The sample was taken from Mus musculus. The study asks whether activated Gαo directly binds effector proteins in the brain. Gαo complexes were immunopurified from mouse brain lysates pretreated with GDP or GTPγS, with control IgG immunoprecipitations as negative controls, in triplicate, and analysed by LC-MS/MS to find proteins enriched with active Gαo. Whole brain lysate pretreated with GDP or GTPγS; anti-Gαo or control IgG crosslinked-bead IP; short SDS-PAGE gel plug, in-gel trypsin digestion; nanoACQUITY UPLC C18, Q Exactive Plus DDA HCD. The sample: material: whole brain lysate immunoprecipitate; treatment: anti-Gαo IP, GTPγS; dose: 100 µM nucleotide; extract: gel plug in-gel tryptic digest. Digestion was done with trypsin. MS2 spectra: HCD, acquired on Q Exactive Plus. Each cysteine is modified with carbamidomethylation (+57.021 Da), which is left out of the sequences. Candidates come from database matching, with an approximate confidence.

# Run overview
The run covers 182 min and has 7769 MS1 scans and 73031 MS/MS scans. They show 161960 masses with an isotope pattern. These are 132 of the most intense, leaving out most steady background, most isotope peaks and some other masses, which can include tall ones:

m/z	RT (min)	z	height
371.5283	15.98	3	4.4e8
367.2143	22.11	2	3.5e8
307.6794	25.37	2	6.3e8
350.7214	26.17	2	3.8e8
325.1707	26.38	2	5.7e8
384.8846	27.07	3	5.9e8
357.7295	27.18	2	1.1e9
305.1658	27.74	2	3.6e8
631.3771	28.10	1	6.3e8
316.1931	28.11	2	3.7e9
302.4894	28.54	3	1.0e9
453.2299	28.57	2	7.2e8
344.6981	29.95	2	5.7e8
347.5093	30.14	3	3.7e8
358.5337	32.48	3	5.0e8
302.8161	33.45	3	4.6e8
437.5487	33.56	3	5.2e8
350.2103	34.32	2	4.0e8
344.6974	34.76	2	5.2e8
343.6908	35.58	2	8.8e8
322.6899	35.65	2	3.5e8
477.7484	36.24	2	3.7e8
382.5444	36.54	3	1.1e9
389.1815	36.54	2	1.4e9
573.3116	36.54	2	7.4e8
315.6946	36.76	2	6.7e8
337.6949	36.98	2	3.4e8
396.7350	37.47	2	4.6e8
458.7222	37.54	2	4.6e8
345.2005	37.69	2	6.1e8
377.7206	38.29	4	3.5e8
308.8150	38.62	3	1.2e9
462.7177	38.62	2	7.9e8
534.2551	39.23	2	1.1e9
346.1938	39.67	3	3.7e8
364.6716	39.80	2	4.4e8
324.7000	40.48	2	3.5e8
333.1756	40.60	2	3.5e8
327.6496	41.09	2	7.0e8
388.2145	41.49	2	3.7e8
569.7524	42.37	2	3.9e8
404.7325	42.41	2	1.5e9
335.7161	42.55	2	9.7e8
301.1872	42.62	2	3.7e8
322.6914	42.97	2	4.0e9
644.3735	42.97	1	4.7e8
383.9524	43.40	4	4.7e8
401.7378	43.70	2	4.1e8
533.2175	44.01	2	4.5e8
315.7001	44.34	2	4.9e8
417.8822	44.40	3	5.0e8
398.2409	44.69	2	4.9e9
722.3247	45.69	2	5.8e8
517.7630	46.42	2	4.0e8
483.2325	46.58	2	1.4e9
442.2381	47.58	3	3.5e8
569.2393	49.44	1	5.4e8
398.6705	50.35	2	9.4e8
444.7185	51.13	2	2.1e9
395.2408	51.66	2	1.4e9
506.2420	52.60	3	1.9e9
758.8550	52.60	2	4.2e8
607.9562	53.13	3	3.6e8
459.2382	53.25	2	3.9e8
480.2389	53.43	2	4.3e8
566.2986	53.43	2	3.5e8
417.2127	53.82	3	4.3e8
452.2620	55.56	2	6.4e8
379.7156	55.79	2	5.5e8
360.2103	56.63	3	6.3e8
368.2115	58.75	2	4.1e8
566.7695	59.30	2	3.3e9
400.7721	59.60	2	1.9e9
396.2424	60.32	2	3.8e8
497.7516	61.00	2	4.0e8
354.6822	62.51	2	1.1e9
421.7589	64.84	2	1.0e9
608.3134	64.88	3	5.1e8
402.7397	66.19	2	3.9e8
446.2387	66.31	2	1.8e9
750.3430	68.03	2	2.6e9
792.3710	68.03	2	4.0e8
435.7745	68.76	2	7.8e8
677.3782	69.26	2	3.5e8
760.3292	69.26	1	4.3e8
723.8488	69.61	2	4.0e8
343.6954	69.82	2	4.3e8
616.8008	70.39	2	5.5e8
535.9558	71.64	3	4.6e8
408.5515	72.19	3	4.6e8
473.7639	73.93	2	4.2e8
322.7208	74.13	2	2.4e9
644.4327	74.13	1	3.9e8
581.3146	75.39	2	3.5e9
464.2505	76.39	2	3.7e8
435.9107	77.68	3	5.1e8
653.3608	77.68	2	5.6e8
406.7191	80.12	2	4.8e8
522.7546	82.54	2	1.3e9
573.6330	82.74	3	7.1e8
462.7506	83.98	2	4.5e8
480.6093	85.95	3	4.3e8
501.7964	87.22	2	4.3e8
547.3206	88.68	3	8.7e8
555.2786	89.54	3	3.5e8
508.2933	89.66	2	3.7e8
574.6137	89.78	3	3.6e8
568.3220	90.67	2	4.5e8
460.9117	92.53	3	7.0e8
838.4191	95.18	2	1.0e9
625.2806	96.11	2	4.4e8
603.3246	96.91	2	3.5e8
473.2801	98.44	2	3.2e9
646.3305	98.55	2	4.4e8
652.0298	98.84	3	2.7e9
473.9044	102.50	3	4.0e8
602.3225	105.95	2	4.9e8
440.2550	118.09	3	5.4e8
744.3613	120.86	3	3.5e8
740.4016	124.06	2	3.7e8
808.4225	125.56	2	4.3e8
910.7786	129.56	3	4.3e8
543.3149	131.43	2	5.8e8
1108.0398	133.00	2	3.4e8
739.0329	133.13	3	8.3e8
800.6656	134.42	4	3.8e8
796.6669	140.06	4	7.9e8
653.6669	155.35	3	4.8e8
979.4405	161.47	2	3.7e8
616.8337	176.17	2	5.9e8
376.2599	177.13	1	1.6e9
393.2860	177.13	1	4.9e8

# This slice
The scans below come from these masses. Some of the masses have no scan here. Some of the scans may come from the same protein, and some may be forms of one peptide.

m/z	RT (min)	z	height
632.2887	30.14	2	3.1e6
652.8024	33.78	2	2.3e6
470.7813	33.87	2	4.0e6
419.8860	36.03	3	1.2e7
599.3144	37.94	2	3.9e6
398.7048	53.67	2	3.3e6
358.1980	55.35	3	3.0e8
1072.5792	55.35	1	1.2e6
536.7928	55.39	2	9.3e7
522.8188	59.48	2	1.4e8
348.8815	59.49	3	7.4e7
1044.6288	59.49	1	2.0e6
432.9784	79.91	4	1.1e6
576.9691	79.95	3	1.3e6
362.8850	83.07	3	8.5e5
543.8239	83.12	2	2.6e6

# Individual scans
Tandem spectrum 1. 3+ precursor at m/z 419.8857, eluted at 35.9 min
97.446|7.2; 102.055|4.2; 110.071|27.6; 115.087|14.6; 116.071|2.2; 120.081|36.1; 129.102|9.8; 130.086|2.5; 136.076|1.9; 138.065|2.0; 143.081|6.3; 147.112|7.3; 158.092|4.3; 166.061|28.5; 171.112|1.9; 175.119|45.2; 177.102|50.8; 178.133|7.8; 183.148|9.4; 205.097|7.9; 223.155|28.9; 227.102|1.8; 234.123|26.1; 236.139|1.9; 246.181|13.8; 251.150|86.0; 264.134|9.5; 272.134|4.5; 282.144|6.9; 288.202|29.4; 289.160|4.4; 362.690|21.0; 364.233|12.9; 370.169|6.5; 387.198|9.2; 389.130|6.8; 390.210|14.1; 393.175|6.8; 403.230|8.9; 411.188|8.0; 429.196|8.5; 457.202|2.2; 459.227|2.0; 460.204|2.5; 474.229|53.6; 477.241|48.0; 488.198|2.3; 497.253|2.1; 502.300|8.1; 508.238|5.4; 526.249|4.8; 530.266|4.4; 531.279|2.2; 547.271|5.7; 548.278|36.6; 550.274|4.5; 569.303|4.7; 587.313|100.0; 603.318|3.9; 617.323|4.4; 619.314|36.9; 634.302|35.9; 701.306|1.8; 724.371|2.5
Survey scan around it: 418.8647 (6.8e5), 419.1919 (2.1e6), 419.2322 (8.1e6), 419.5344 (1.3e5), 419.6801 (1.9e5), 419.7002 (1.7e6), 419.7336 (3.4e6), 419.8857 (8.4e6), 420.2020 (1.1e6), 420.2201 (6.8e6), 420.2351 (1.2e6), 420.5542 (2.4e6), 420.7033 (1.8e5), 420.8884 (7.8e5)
Match: [+42.0106]-EKEPIAASTNR (0.70); EK[+42.0106]EPIAASTNR (0.20); something else (0.10)
These differ only in where the modification sits.
From: Spectrin alpha chain, non-erythrocytic 1 (Sptan1, P16546)
Interpreted peaks, taking the likeliest candidate: 102.055 = E immonium; 158.092 = y1-17; 175.119 = y1; 272.134 = y2-17; 282.144 = b2-18; 289.160 = y2; 390.210 = y3; 411.188 = b3-18; 429.196 = b3; 459.227 = y4-18; 477.241 = y4; 508.238 = b4-18; 526.249 = b4; 530.266 = y5-18; 548.278 = y5; 619.314 = y6

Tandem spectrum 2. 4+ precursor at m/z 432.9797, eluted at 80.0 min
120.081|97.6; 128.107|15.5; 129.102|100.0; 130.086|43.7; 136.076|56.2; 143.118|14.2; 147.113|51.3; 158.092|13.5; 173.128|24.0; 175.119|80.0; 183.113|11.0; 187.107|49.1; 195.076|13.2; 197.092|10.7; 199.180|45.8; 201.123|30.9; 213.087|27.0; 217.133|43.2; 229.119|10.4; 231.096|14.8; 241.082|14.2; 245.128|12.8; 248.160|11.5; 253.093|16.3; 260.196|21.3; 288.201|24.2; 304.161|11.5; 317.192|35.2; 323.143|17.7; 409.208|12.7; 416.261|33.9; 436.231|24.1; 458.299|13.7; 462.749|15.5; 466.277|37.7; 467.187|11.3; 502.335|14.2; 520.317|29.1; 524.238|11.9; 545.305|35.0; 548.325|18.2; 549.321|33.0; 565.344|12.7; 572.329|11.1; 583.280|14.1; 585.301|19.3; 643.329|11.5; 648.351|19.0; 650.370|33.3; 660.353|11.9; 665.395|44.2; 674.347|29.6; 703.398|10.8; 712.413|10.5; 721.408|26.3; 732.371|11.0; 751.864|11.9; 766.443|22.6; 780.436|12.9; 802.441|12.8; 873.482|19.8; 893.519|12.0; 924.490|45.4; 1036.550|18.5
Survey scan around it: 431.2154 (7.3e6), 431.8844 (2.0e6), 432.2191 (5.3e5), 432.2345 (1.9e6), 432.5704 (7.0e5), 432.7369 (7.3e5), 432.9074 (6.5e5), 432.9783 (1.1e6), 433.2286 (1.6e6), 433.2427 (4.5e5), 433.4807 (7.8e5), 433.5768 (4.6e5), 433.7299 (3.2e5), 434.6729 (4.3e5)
Match: LIDVN[+0.9840]HYAKEEVAAR (0.85); something else (0.15)
From: Spectrin alpha chain, non-erythrocytic 1 (Sptan1, P16546)
Interpreted peaks: 136.076 = Y immonium; 158.092 = y1-17; 175.119 = y1; 199.180 = a2; 317.192 = y3; 416.261 = y4; 467.187 = DVN[+0.9840]H internal; 545.305 = y5; 674.347 = y6; 751.864 = y13^2; 802.441 = y7; 873.482 = y8; 1036.550 = y9

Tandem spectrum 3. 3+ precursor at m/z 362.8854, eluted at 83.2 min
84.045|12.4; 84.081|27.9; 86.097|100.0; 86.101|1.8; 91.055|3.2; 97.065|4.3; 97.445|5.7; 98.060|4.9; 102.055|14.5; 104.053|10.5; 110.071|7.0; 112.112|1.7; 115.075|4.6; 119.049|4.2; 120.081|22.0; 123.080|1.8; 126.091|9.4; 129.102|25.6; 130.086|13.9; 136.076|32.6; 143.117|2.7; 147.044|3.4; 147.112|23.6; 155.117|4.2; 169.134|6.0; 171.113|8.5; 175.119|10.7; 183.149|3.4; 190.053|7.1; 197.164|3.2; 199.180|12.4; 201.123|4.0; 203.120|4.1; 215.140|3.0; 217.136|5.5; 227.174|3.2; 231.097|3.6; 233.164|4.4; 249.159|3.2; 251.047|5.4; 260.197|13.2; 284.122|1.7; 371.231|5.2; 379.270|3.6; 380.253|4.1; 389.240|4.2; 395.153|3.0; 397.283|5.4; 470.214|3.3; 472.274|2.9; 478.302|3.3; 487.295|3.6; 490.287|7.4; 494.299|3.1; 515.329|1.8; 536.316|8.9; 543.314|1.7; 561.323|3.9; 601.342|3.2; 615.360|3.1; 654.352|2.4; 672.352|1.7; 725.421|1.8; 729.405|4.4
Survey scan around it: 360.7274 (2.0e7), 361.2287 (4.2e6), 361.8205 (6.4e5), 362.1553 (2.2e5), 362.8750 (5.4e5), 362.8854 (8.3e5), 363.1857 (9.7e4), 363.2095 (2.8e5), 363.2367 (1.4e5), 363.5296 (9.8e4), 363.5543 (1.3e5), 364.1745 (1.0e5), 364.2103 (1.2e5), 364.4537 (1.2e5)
Match: [+42.0106]-KLLEATELK (0.85); something else (0.15)
From: Spectrin alpha chain, non-erythrocytic 1 (Sptan1, P16546)
Interpreted peaks: 84.045 = E-18 immonium; 84.081 = K-17 immonium; 86.097 = L/I immonium; 102.055 = E immonium; 129.102 = y1-18; 130.086 = y1-17; 143.117 = a1; 147.112 = y1; 171.113 = b1; 260.197 = y2; 371.231 = y3-18; 379.270 = b3-18; 380.253 = b3-17; 389.240 = y3; 397.283 = b3; 472.274 = y4-18; 490.287 = y4; 543.314 = y5-18; 561.323 = y5; 672.352 = y6-18

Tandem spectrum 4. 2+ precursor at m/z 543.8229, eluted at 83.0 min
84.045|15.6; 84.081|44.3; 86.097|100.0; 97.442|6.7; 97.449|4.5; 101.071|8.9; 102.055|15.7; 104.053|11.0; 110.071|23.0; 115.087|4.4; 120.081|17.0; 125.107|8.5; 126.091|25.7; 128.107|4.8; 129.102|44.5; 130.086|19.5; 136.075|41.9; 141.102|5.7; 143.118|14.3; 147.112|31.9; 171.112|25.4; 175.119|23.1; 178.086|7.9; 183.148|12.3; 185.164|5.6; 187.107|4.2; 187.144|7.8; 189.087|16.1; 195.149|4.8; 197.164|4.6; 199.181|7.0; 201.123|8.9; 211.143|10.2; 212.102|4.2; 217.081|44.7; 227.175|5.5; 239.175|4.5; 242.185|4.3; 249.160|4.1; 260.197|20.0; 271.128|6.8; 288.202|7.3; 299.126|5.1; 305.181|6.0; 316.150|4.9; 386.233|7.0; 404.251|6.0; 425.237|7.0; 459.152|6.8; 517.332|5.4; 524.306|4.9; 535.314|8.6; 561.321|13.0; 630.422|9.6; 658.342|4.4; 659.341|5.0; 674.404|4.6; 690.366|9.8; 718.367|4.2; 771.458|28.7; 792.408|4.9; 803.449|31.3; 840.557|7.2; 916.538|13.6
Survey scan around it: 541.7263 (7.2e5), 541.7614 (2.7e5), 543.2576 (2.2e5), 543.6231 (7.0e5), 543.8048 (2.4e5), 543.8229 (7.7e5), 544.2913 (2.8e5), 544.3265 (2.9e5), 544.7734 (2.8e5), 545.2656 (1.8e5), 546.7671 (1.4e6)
The same neutral mass as scan 3, at another charge and at about the same time. The peaks in common include that scan's b1, y1, y2 and y5.
Match: [+42.0106]-KLLEATELK (0.85); something else (0.15)
From: Spectrin alpha chain, non-erythrocytic 1 (Sptan1, P16546)
Interpreted peaks: 84.045 = E-18 immonium; 84.081 = K-17 immonium; 86.097 = L/I immonium; 102.055 = E immonium; 129.102 = y1-18; 130.086 = y1-17; 143.118 = a1; 147.112 = y1; 171.112 = b1; 242.185 = y2-18; 260.197 = y2; 535.314 = prec-17^2; 561.321 = y5; 690.366 = y6; 803.449 = y7; 916.538 = y8

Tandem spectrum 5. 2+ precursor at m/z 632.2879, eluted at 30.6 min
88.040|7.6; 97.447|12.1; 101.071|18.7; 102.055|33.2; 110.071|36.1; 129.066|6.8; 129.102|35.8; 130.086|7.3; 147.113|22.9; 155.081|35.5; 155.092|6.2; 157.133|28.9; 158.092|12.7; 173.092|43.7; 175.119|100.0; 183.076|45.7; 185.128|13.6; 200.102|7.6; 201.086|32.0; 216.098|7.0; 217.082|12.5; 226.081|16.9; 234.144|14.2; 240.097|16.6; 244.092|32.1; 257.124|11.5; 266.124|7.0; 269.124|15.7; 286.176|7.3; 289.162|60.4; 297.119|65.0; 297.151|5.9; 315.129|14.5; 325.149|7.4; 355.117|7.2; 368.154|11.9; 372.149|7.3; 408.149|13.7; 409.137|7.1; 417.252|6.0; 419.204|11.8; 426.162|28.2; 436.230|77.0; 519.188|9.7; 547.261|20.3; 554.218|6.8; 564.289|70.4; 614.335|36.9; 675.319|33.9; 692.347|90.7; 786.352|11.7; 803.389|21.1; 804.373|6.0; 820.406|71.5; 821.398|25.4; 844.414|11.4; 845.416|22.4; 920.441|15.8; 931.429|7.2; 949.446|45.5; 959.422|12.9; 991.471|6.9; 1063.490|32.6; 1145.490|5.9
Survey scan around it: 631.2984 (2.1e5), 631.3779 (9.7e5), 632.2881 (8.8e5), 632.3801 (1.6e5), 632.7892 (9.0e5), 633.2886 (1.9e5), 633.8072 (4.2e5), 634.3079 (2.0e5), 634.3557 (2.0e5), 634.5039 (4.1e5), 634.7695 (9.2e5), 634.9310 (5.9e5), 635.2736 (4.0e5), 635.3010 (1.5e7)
Match: EANQ[+0.9840]QQQFNR (0.95)
From: Spectrin alpha chain, non-erythrocytic 1 (Sptan1, P16546)
Interpreted peaks: 101.071 = Q immonium; 102.055 = a1; 158.092 = y1-17; 173.092 = a2; 175.119 = y1; 183.076 = b2-18; 201.086 = b2; 216.098 = NQ[+0.9840]-28 internal; 244.092 = NQ[+0.9840] internal; 257.124 = QQ internal; 289.162 = y2; 297.119 = b3-18; 315.129 = b3; 372.149 = NQ[+0.9840]Q internal; 419.204 = y3-17; 426.162 = b4-18; 436.230 = y3; 547.261 = y4-17; 554.218 = b5-18; 564.289 = y4; 675.319 = y5-17; 692.347 = y5; 820.406 = y6; 949.446 = y7; 1063.490 = y8

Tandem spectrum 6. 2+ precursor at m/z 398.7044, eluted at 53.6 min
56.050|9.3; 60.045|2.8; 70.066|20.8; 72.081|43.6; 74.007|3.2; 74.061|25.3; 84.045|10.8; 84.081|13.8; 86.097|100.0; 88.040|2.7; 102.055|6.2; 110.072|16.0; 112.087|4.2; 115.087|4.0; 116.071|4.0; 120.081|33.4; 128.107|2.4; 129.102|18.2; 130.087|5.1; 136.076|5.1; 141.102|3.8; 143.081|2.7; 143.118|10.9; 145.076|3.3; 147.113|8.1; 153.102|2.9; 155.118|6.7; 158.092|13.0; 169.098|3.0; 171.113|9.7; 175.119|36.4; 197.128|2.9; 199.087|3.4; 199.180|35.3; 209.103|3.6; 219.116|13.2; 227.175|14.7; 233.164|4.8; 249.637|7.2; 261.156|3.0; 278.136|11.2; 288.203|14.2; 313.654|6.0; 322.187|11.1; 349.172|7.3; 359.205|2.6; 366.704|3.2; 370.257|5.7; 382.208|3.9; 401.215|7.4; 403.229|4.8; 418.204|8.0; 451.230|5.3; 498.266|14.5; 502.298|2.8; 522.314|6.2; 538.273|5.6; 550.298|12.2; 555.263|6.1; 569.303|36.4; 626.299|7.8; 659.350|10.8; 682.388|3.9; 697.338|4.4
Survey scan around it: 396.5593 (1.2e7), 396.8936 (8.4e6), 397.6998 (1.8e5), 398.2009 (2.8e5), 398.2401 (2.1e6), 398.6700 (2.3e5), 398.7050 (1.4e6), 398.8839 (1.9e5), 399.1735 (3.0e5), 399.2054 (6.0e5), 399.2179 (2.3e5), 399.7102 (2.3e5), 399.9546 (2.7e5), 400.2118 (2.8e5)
Match: VAAHQDR (0.98)
From: Spectrin alpha chain, non-erythrocytic 1 (Sptan1, P16546)
Interpreted peaks: 72.081 = V immonium; 84.045 = Q-17 immonium; 88.040 = D immonium; 110.072 = H immonium; 112.087 = R-17 immonium; 143.118 = a2; 153.102 = b2-18; 158.092 = y1-17; 171.113 = b2; 175.119 = y1; 278.136 = y4^2; 313.654 = y5^2; 349.172 = y6^2; 418.204 = y3; 555.263 = y4; 626.299 = y5; 697.338 = y6

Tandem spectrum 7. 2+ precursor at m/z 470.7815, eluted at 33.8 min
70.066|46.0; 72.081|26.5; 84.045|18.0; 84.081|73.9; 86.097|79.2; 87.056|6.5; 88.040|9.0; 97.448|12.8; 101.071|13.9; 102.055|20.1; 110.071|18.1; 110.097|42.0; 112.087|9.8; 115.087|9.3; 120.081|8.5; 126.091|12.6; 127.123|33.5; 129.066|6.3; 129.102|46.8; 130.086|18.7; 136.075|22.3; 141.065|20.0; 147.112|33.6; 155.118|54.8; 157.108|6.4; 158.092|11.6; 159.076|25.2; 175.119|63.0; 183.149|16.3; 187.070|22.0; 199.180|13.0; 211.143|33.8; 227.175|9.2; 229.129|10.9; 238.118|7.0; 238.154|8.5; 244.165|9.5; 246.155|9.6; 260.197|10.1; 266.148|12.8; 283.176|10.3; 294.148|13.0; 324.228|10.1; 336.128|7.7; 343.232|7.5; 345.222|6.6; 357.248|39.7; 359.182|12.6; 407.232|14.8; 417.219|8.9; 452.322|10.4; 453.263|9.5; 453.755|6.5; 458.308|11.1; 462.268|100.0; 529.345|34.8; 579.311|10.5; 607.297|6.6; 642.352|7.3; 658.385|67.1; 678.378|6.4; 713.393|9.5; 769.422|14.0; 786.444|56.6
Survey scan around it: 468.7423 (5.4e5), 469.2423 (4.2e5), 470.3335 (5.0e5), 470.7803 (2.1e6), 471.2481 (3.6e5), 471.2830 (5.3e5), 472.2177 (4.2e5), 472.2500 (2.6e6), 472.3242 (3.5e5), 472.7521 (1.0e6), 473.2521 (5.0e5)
Match: [+26.0157]-KQEALVAR (0.90)
From: Spectrin alpha chain, non-erythrocytic 1 (Sptan1, P16546)
Interpreted peaks: 72.081 = V immonium; 84.045 = E-18 immonium; 84.081 = K-17 immonium; 86.097 = L/I immonium; 101.071 = Q immonium; 102.055 = E immonium; 112.087 = R-17 immonium; 127.123 = a1; 155.118 = b1; 157.108 = y1-18; 158.092 = y1-17; 175.119 = y1; 229.129 = y2-17; 246.155 = y2; 266.148 = b2-17; 283.176 = b2; 345.222 = y3; 458.308 = y4; 462.268 = prec-17^2; 529.345 = y5; 579.311 = b5-17; 658.385 = y6; 678.378 = b6-17; 769.422 = y7-17; 786.444 = y7

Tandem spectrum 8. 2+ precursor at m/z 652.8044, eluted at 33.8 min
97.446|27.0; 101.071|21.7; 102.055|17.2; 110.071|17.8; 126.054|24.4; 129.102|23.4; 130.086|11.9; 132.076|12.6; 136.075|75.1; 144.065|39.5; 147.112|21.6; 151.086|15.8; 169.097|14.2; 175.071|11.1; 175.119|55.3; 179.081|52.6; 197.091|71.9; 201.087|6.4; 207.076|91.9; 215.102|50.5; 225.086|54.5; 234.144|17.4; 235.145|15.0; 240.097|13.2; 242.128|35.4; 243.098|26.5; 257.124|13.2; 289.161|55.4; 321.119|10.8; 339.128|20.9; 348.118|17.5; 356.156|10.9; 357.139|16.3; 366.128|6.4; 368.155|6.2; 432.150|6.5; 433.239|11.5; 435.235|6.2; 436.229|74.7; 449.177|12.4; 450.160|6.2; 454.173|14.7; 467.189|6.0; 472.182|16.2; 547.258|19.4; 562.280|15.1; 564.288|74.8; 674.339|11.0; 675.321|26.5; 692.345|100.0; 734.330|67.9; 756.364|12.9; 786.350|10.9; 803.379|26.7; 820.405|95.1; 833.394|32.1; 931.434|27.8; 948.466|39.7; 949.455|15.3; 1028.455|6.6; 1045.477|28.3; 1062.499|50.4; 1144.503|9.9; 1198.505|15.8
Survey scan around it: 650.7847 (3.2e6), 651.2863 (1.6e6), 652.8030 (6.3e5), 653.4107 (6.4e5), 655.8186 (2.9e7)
Compared with scan 5, this peptide measures about 41.03 Da heavier. Shared peaks include scan 5's y1, y2, y3, y4, y5 and y6.
Match: [+42.0106]-EANQQQQFNR (0.75); something else (0.25)
From: Spectrin alpha chain, non-erythrocytic 1 (Sptan1, P16546), if the peptide is right
Interpreted peaks: 101.071 = Q immonium; 102.055 = E immonium; 144.065 = a1; 175.119 = y1; 215.102 = a2; 225.086 = b2-18; 243.098 = b2; 257.124 = QQ internal; 289.161 = y2; 339.128 = b3-18; 357.139 = b3; 436.229 = y3; 467.189 = b4-18; 547.258 = y4-17; 564.288 = y4; 675.321 = y5-17; 692.345 = y5; 803.379 = y6-17; 820.405 = y6; 931.434 = y7-17; 948.466 = y7; 1045.477 = y8-17; 1062.499 = y8

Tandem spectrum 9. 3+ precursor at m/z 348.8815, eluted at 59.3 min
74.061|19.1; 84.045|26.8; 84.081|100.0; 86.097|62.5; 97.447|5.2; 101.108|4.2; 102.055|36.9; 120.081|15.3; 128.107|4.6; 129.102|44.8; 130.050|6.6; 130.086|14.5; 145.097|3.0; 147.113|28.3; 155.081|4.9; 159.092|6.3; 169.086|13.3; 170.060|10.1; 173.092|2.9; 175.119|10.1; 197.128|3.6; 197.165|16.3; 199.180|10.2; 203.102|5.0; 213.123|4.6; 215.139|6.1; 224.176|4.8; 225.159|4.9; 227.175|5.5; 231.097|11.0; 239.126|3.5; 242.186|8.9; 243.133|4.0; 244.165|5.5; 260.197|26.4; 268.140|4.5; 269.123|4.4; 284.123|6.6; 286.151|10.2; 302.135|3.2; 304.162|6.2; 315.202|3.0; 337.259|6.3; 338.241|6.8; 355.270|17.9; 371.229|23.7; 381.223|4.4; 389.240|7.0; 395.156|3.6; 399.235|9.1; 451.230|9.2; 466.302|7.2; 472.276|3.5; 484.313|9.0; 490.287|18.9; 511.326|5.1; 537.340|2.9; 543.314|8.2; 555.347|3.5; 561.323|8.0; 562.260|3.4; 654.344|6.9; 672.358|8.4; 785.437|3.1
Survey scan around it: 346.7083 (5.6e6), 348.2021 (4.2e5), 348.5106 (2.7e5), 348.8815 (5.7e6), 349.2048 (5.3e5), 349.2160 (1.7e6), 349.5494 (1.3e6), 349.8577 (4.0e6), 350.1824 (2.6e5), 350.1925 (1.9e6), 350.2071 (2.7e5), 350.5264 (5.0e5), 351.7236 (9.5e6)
Against scan 4, this peptide measures about 42.01 Da lighter. Recurring here: scan 4's y1, y2 and y5.
Match: KLLEATELK (0.99)
From: Spectrin alpha chain, non-erythrocytic 1 (Sptan1, P16546)
Interpreted peaks: 74.061 = y1^2; 84.045 = E-18 immonium; 84.081 = K-17 immonium; 86.097 = L/I immonium; 101.108 = a1; 102.055 = E immonium; 129.102 = y1-18; 130.086 = y1-17; 145.097 = AT-28 internal; 147.113 = y1; 155.081 = AT-18 internal; 173.092 = AT internal; 199.180 = LL-28 internal; 203.102 = TE-28 internal; 215.139 = LE-28 internal; 224.176 = b2-18; 225.159 = b2-17; 227.175 = LL internal; 231.097 = TE internal; 242.186 = b2; 243.133 = LE internal; 260.197 = y2; 284.123 = EAT-18 internal; 302.135 = EAT internal; 337.259 = b3-18; 338.241 = b3-17; 355.270 = b3; 371.229 = y3-18; 389.240 = y3; 466.302 = b4-18; 472.276 = y4-18; 484.313 = b4; 490.287 = y4; 537.340 = b5-18; 543.314 = y5-18; 555.347 = b5; 561.323 = y5; 672.358 = y6-18; 785.437 = b7

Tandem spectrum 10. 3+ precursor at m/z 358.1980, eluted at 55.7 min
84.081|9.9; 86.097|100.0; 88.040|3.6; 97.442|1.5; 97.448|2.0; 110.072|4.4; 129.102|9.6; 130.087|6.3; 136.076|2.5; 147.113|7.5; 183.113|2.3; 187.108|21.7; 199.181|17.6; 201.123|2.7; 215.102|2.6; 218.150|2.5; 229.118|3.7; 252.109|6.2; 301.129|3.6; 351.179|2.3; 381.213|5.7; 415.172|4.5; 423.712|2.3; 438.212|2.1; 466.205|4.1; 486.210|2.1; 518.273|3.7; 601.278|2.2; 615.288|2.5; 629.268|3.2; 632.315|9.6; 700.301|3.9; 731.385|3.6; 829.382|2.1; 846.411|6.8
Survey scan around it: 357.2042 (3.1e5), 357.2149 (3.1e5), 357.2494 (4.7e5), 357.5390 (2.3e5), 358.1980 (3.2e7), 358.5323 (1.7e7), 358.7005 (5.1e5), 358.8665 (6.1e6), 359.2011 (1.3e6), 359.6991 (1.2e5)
Match: LIDVNHYAK (0.99)
From: Spectrin alpha chain, non-erythrocytic 1 (Sptan1, P16546)
Interpreted peaks: 84.081 = K-17 immonium; 86.097 = L/I immonium; 88.040 = D immonium; 110.072 = H immonium; 129.102 = y1-18; 130.087 = y1-17; 136.076 = Y immonium; 147.113 = y1; 187.108 = DV-28 internal; 199.181 = a2; 201.123 = y2-17; 215.102 = DV internal; 218.150 = y2; 229.118 = ID internal; 252.109 = NH internal; 301.129 = HY internal; 351.179 = VNH internal; 381.213 = y3; 415.172 = NHY internal; 423.712 = y7^2; 466.205 = DVNH internal; 486.210 = NHYA internal; 518.273 = y4; 615.288 = y5-17; 632.315 = y5; 731.385 = y6; 829.382 = y7-17; 846.411 = y7

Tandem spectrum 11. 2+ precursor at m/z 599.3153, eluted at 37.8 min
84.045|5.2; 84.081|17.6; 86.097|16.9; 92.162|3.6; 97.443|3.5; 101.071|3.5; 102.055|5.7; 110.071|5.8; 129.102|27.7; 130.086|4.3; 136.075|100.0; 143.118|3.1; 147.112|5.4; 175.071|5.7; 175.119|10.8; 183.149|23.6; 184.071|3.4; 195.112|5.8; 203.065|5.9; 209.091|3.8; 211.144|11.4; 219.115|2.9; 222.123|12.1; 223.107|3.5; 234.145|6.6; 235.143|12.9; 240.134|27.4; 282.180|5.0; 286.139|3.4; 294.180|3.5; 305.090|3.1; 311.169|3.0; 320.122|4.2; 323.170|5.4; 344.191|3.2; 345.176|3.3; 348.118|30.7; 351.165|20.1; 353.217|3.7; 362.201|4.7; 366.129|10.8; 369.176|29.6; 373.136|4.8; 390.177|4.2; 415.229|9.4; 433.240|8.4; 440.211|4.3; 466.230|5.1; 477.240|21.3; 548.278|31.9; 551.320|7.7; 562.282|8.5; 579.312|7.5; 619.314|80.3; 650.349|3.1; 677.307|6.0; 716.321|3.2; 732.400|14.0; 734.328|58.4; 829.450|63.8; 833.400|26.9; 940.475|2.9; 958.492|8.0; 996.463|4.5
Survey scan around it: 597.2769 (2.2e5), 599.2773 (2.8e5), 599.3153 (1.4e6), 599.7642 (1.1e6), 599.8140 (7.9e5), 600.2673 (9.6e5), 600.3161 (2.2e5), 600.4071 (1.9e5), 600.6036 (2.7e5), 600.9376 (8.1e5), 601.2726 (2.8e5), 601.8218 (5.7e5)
Match: E[-18.0106]KEPIAASTNR (0.90)
From: Spectrin alpha chain, non-erythrocytic 1 (Sptan1, P16546)
Interpreted peaks: 84.045 = a1; 84.081 = K-17 immonium; 86.097 = L/I immonium; 102.055 = E immonium; 175.119 = y1; 183.149 = PI-28 internal; 211.144 = PI internal; 222.123 = b2-18; 223.107 = b2-17; 240.134 = b2; 282.180 = PIA internal; 351.165 = b3-18; 353.217 = PIAA internal; 369.176 = b3; 415.229 = y8^2; 466.230 = b4; 477.240 = y4; 548.278 = y5; 551.320 = a5; 562.282 = b5-17; 579.312 = b5; 619.314 = y6; 650.349 = b6; 732.400 = y7; 829.450 = y8; 940.475 = y9-18; 958.492 = y9

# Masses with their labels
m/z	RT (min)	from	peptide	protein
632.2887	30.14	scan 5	EANQ[+0.9840]QQQFNR	Sptan1
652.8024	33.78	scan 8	[+42.0106]-EANQQQQFNR (uncertain)	Sptan1, if the peptide is right
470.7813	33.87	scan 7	[+26.0157]-KQEALVAR	Sptan1
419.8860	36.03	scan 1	[+42.0106]-EKEPIAASTNR (site uncertain)	Sptan1
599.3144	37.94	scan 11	E[-18.0106]KEPIAASTNR	Sptan1
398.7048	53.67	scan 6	VAAHQDR	Sptan1
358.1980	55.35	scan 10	LIDVNHYAK	Sptan1
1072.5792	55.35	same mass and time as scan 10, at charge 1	LIDVNHYAK	Sptan1
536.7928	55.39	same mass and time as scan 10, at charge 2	LIDVNHYAK	Sptan1
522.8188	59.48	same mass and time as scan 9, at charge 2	KLLEATELK	Sptan1
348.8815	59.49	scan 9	KLLEATELK	Sptan1
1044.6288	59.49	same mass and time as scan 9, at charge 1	KLLEATELK	Sptan1
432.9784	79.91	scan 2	LIDVN[+0.9840]HYAKEEVAAR	Sptan1
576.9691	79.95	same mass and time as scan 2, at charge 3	LIDVN[+0.9840]HYAKEEVAAR	Sptan1
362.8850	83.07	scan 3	[+42.0106]-KLLEATELK	Sptan1
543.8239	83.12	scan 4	[+42.0106]-KLLEATELK	Sptan1

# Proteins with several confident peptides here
- Scans 1, 2, 3, 4, 5, 6, 7, 9, 10 and 11: 7 peptides of Spectrin alpha chain, non-erythrocytic 1 (Sptan1, P16546). These scans cover residues 638-652, 662-670, 676-685, 727-733, 758-765 and 802-812 of its 2472 residues. Scan 8 may belong here too.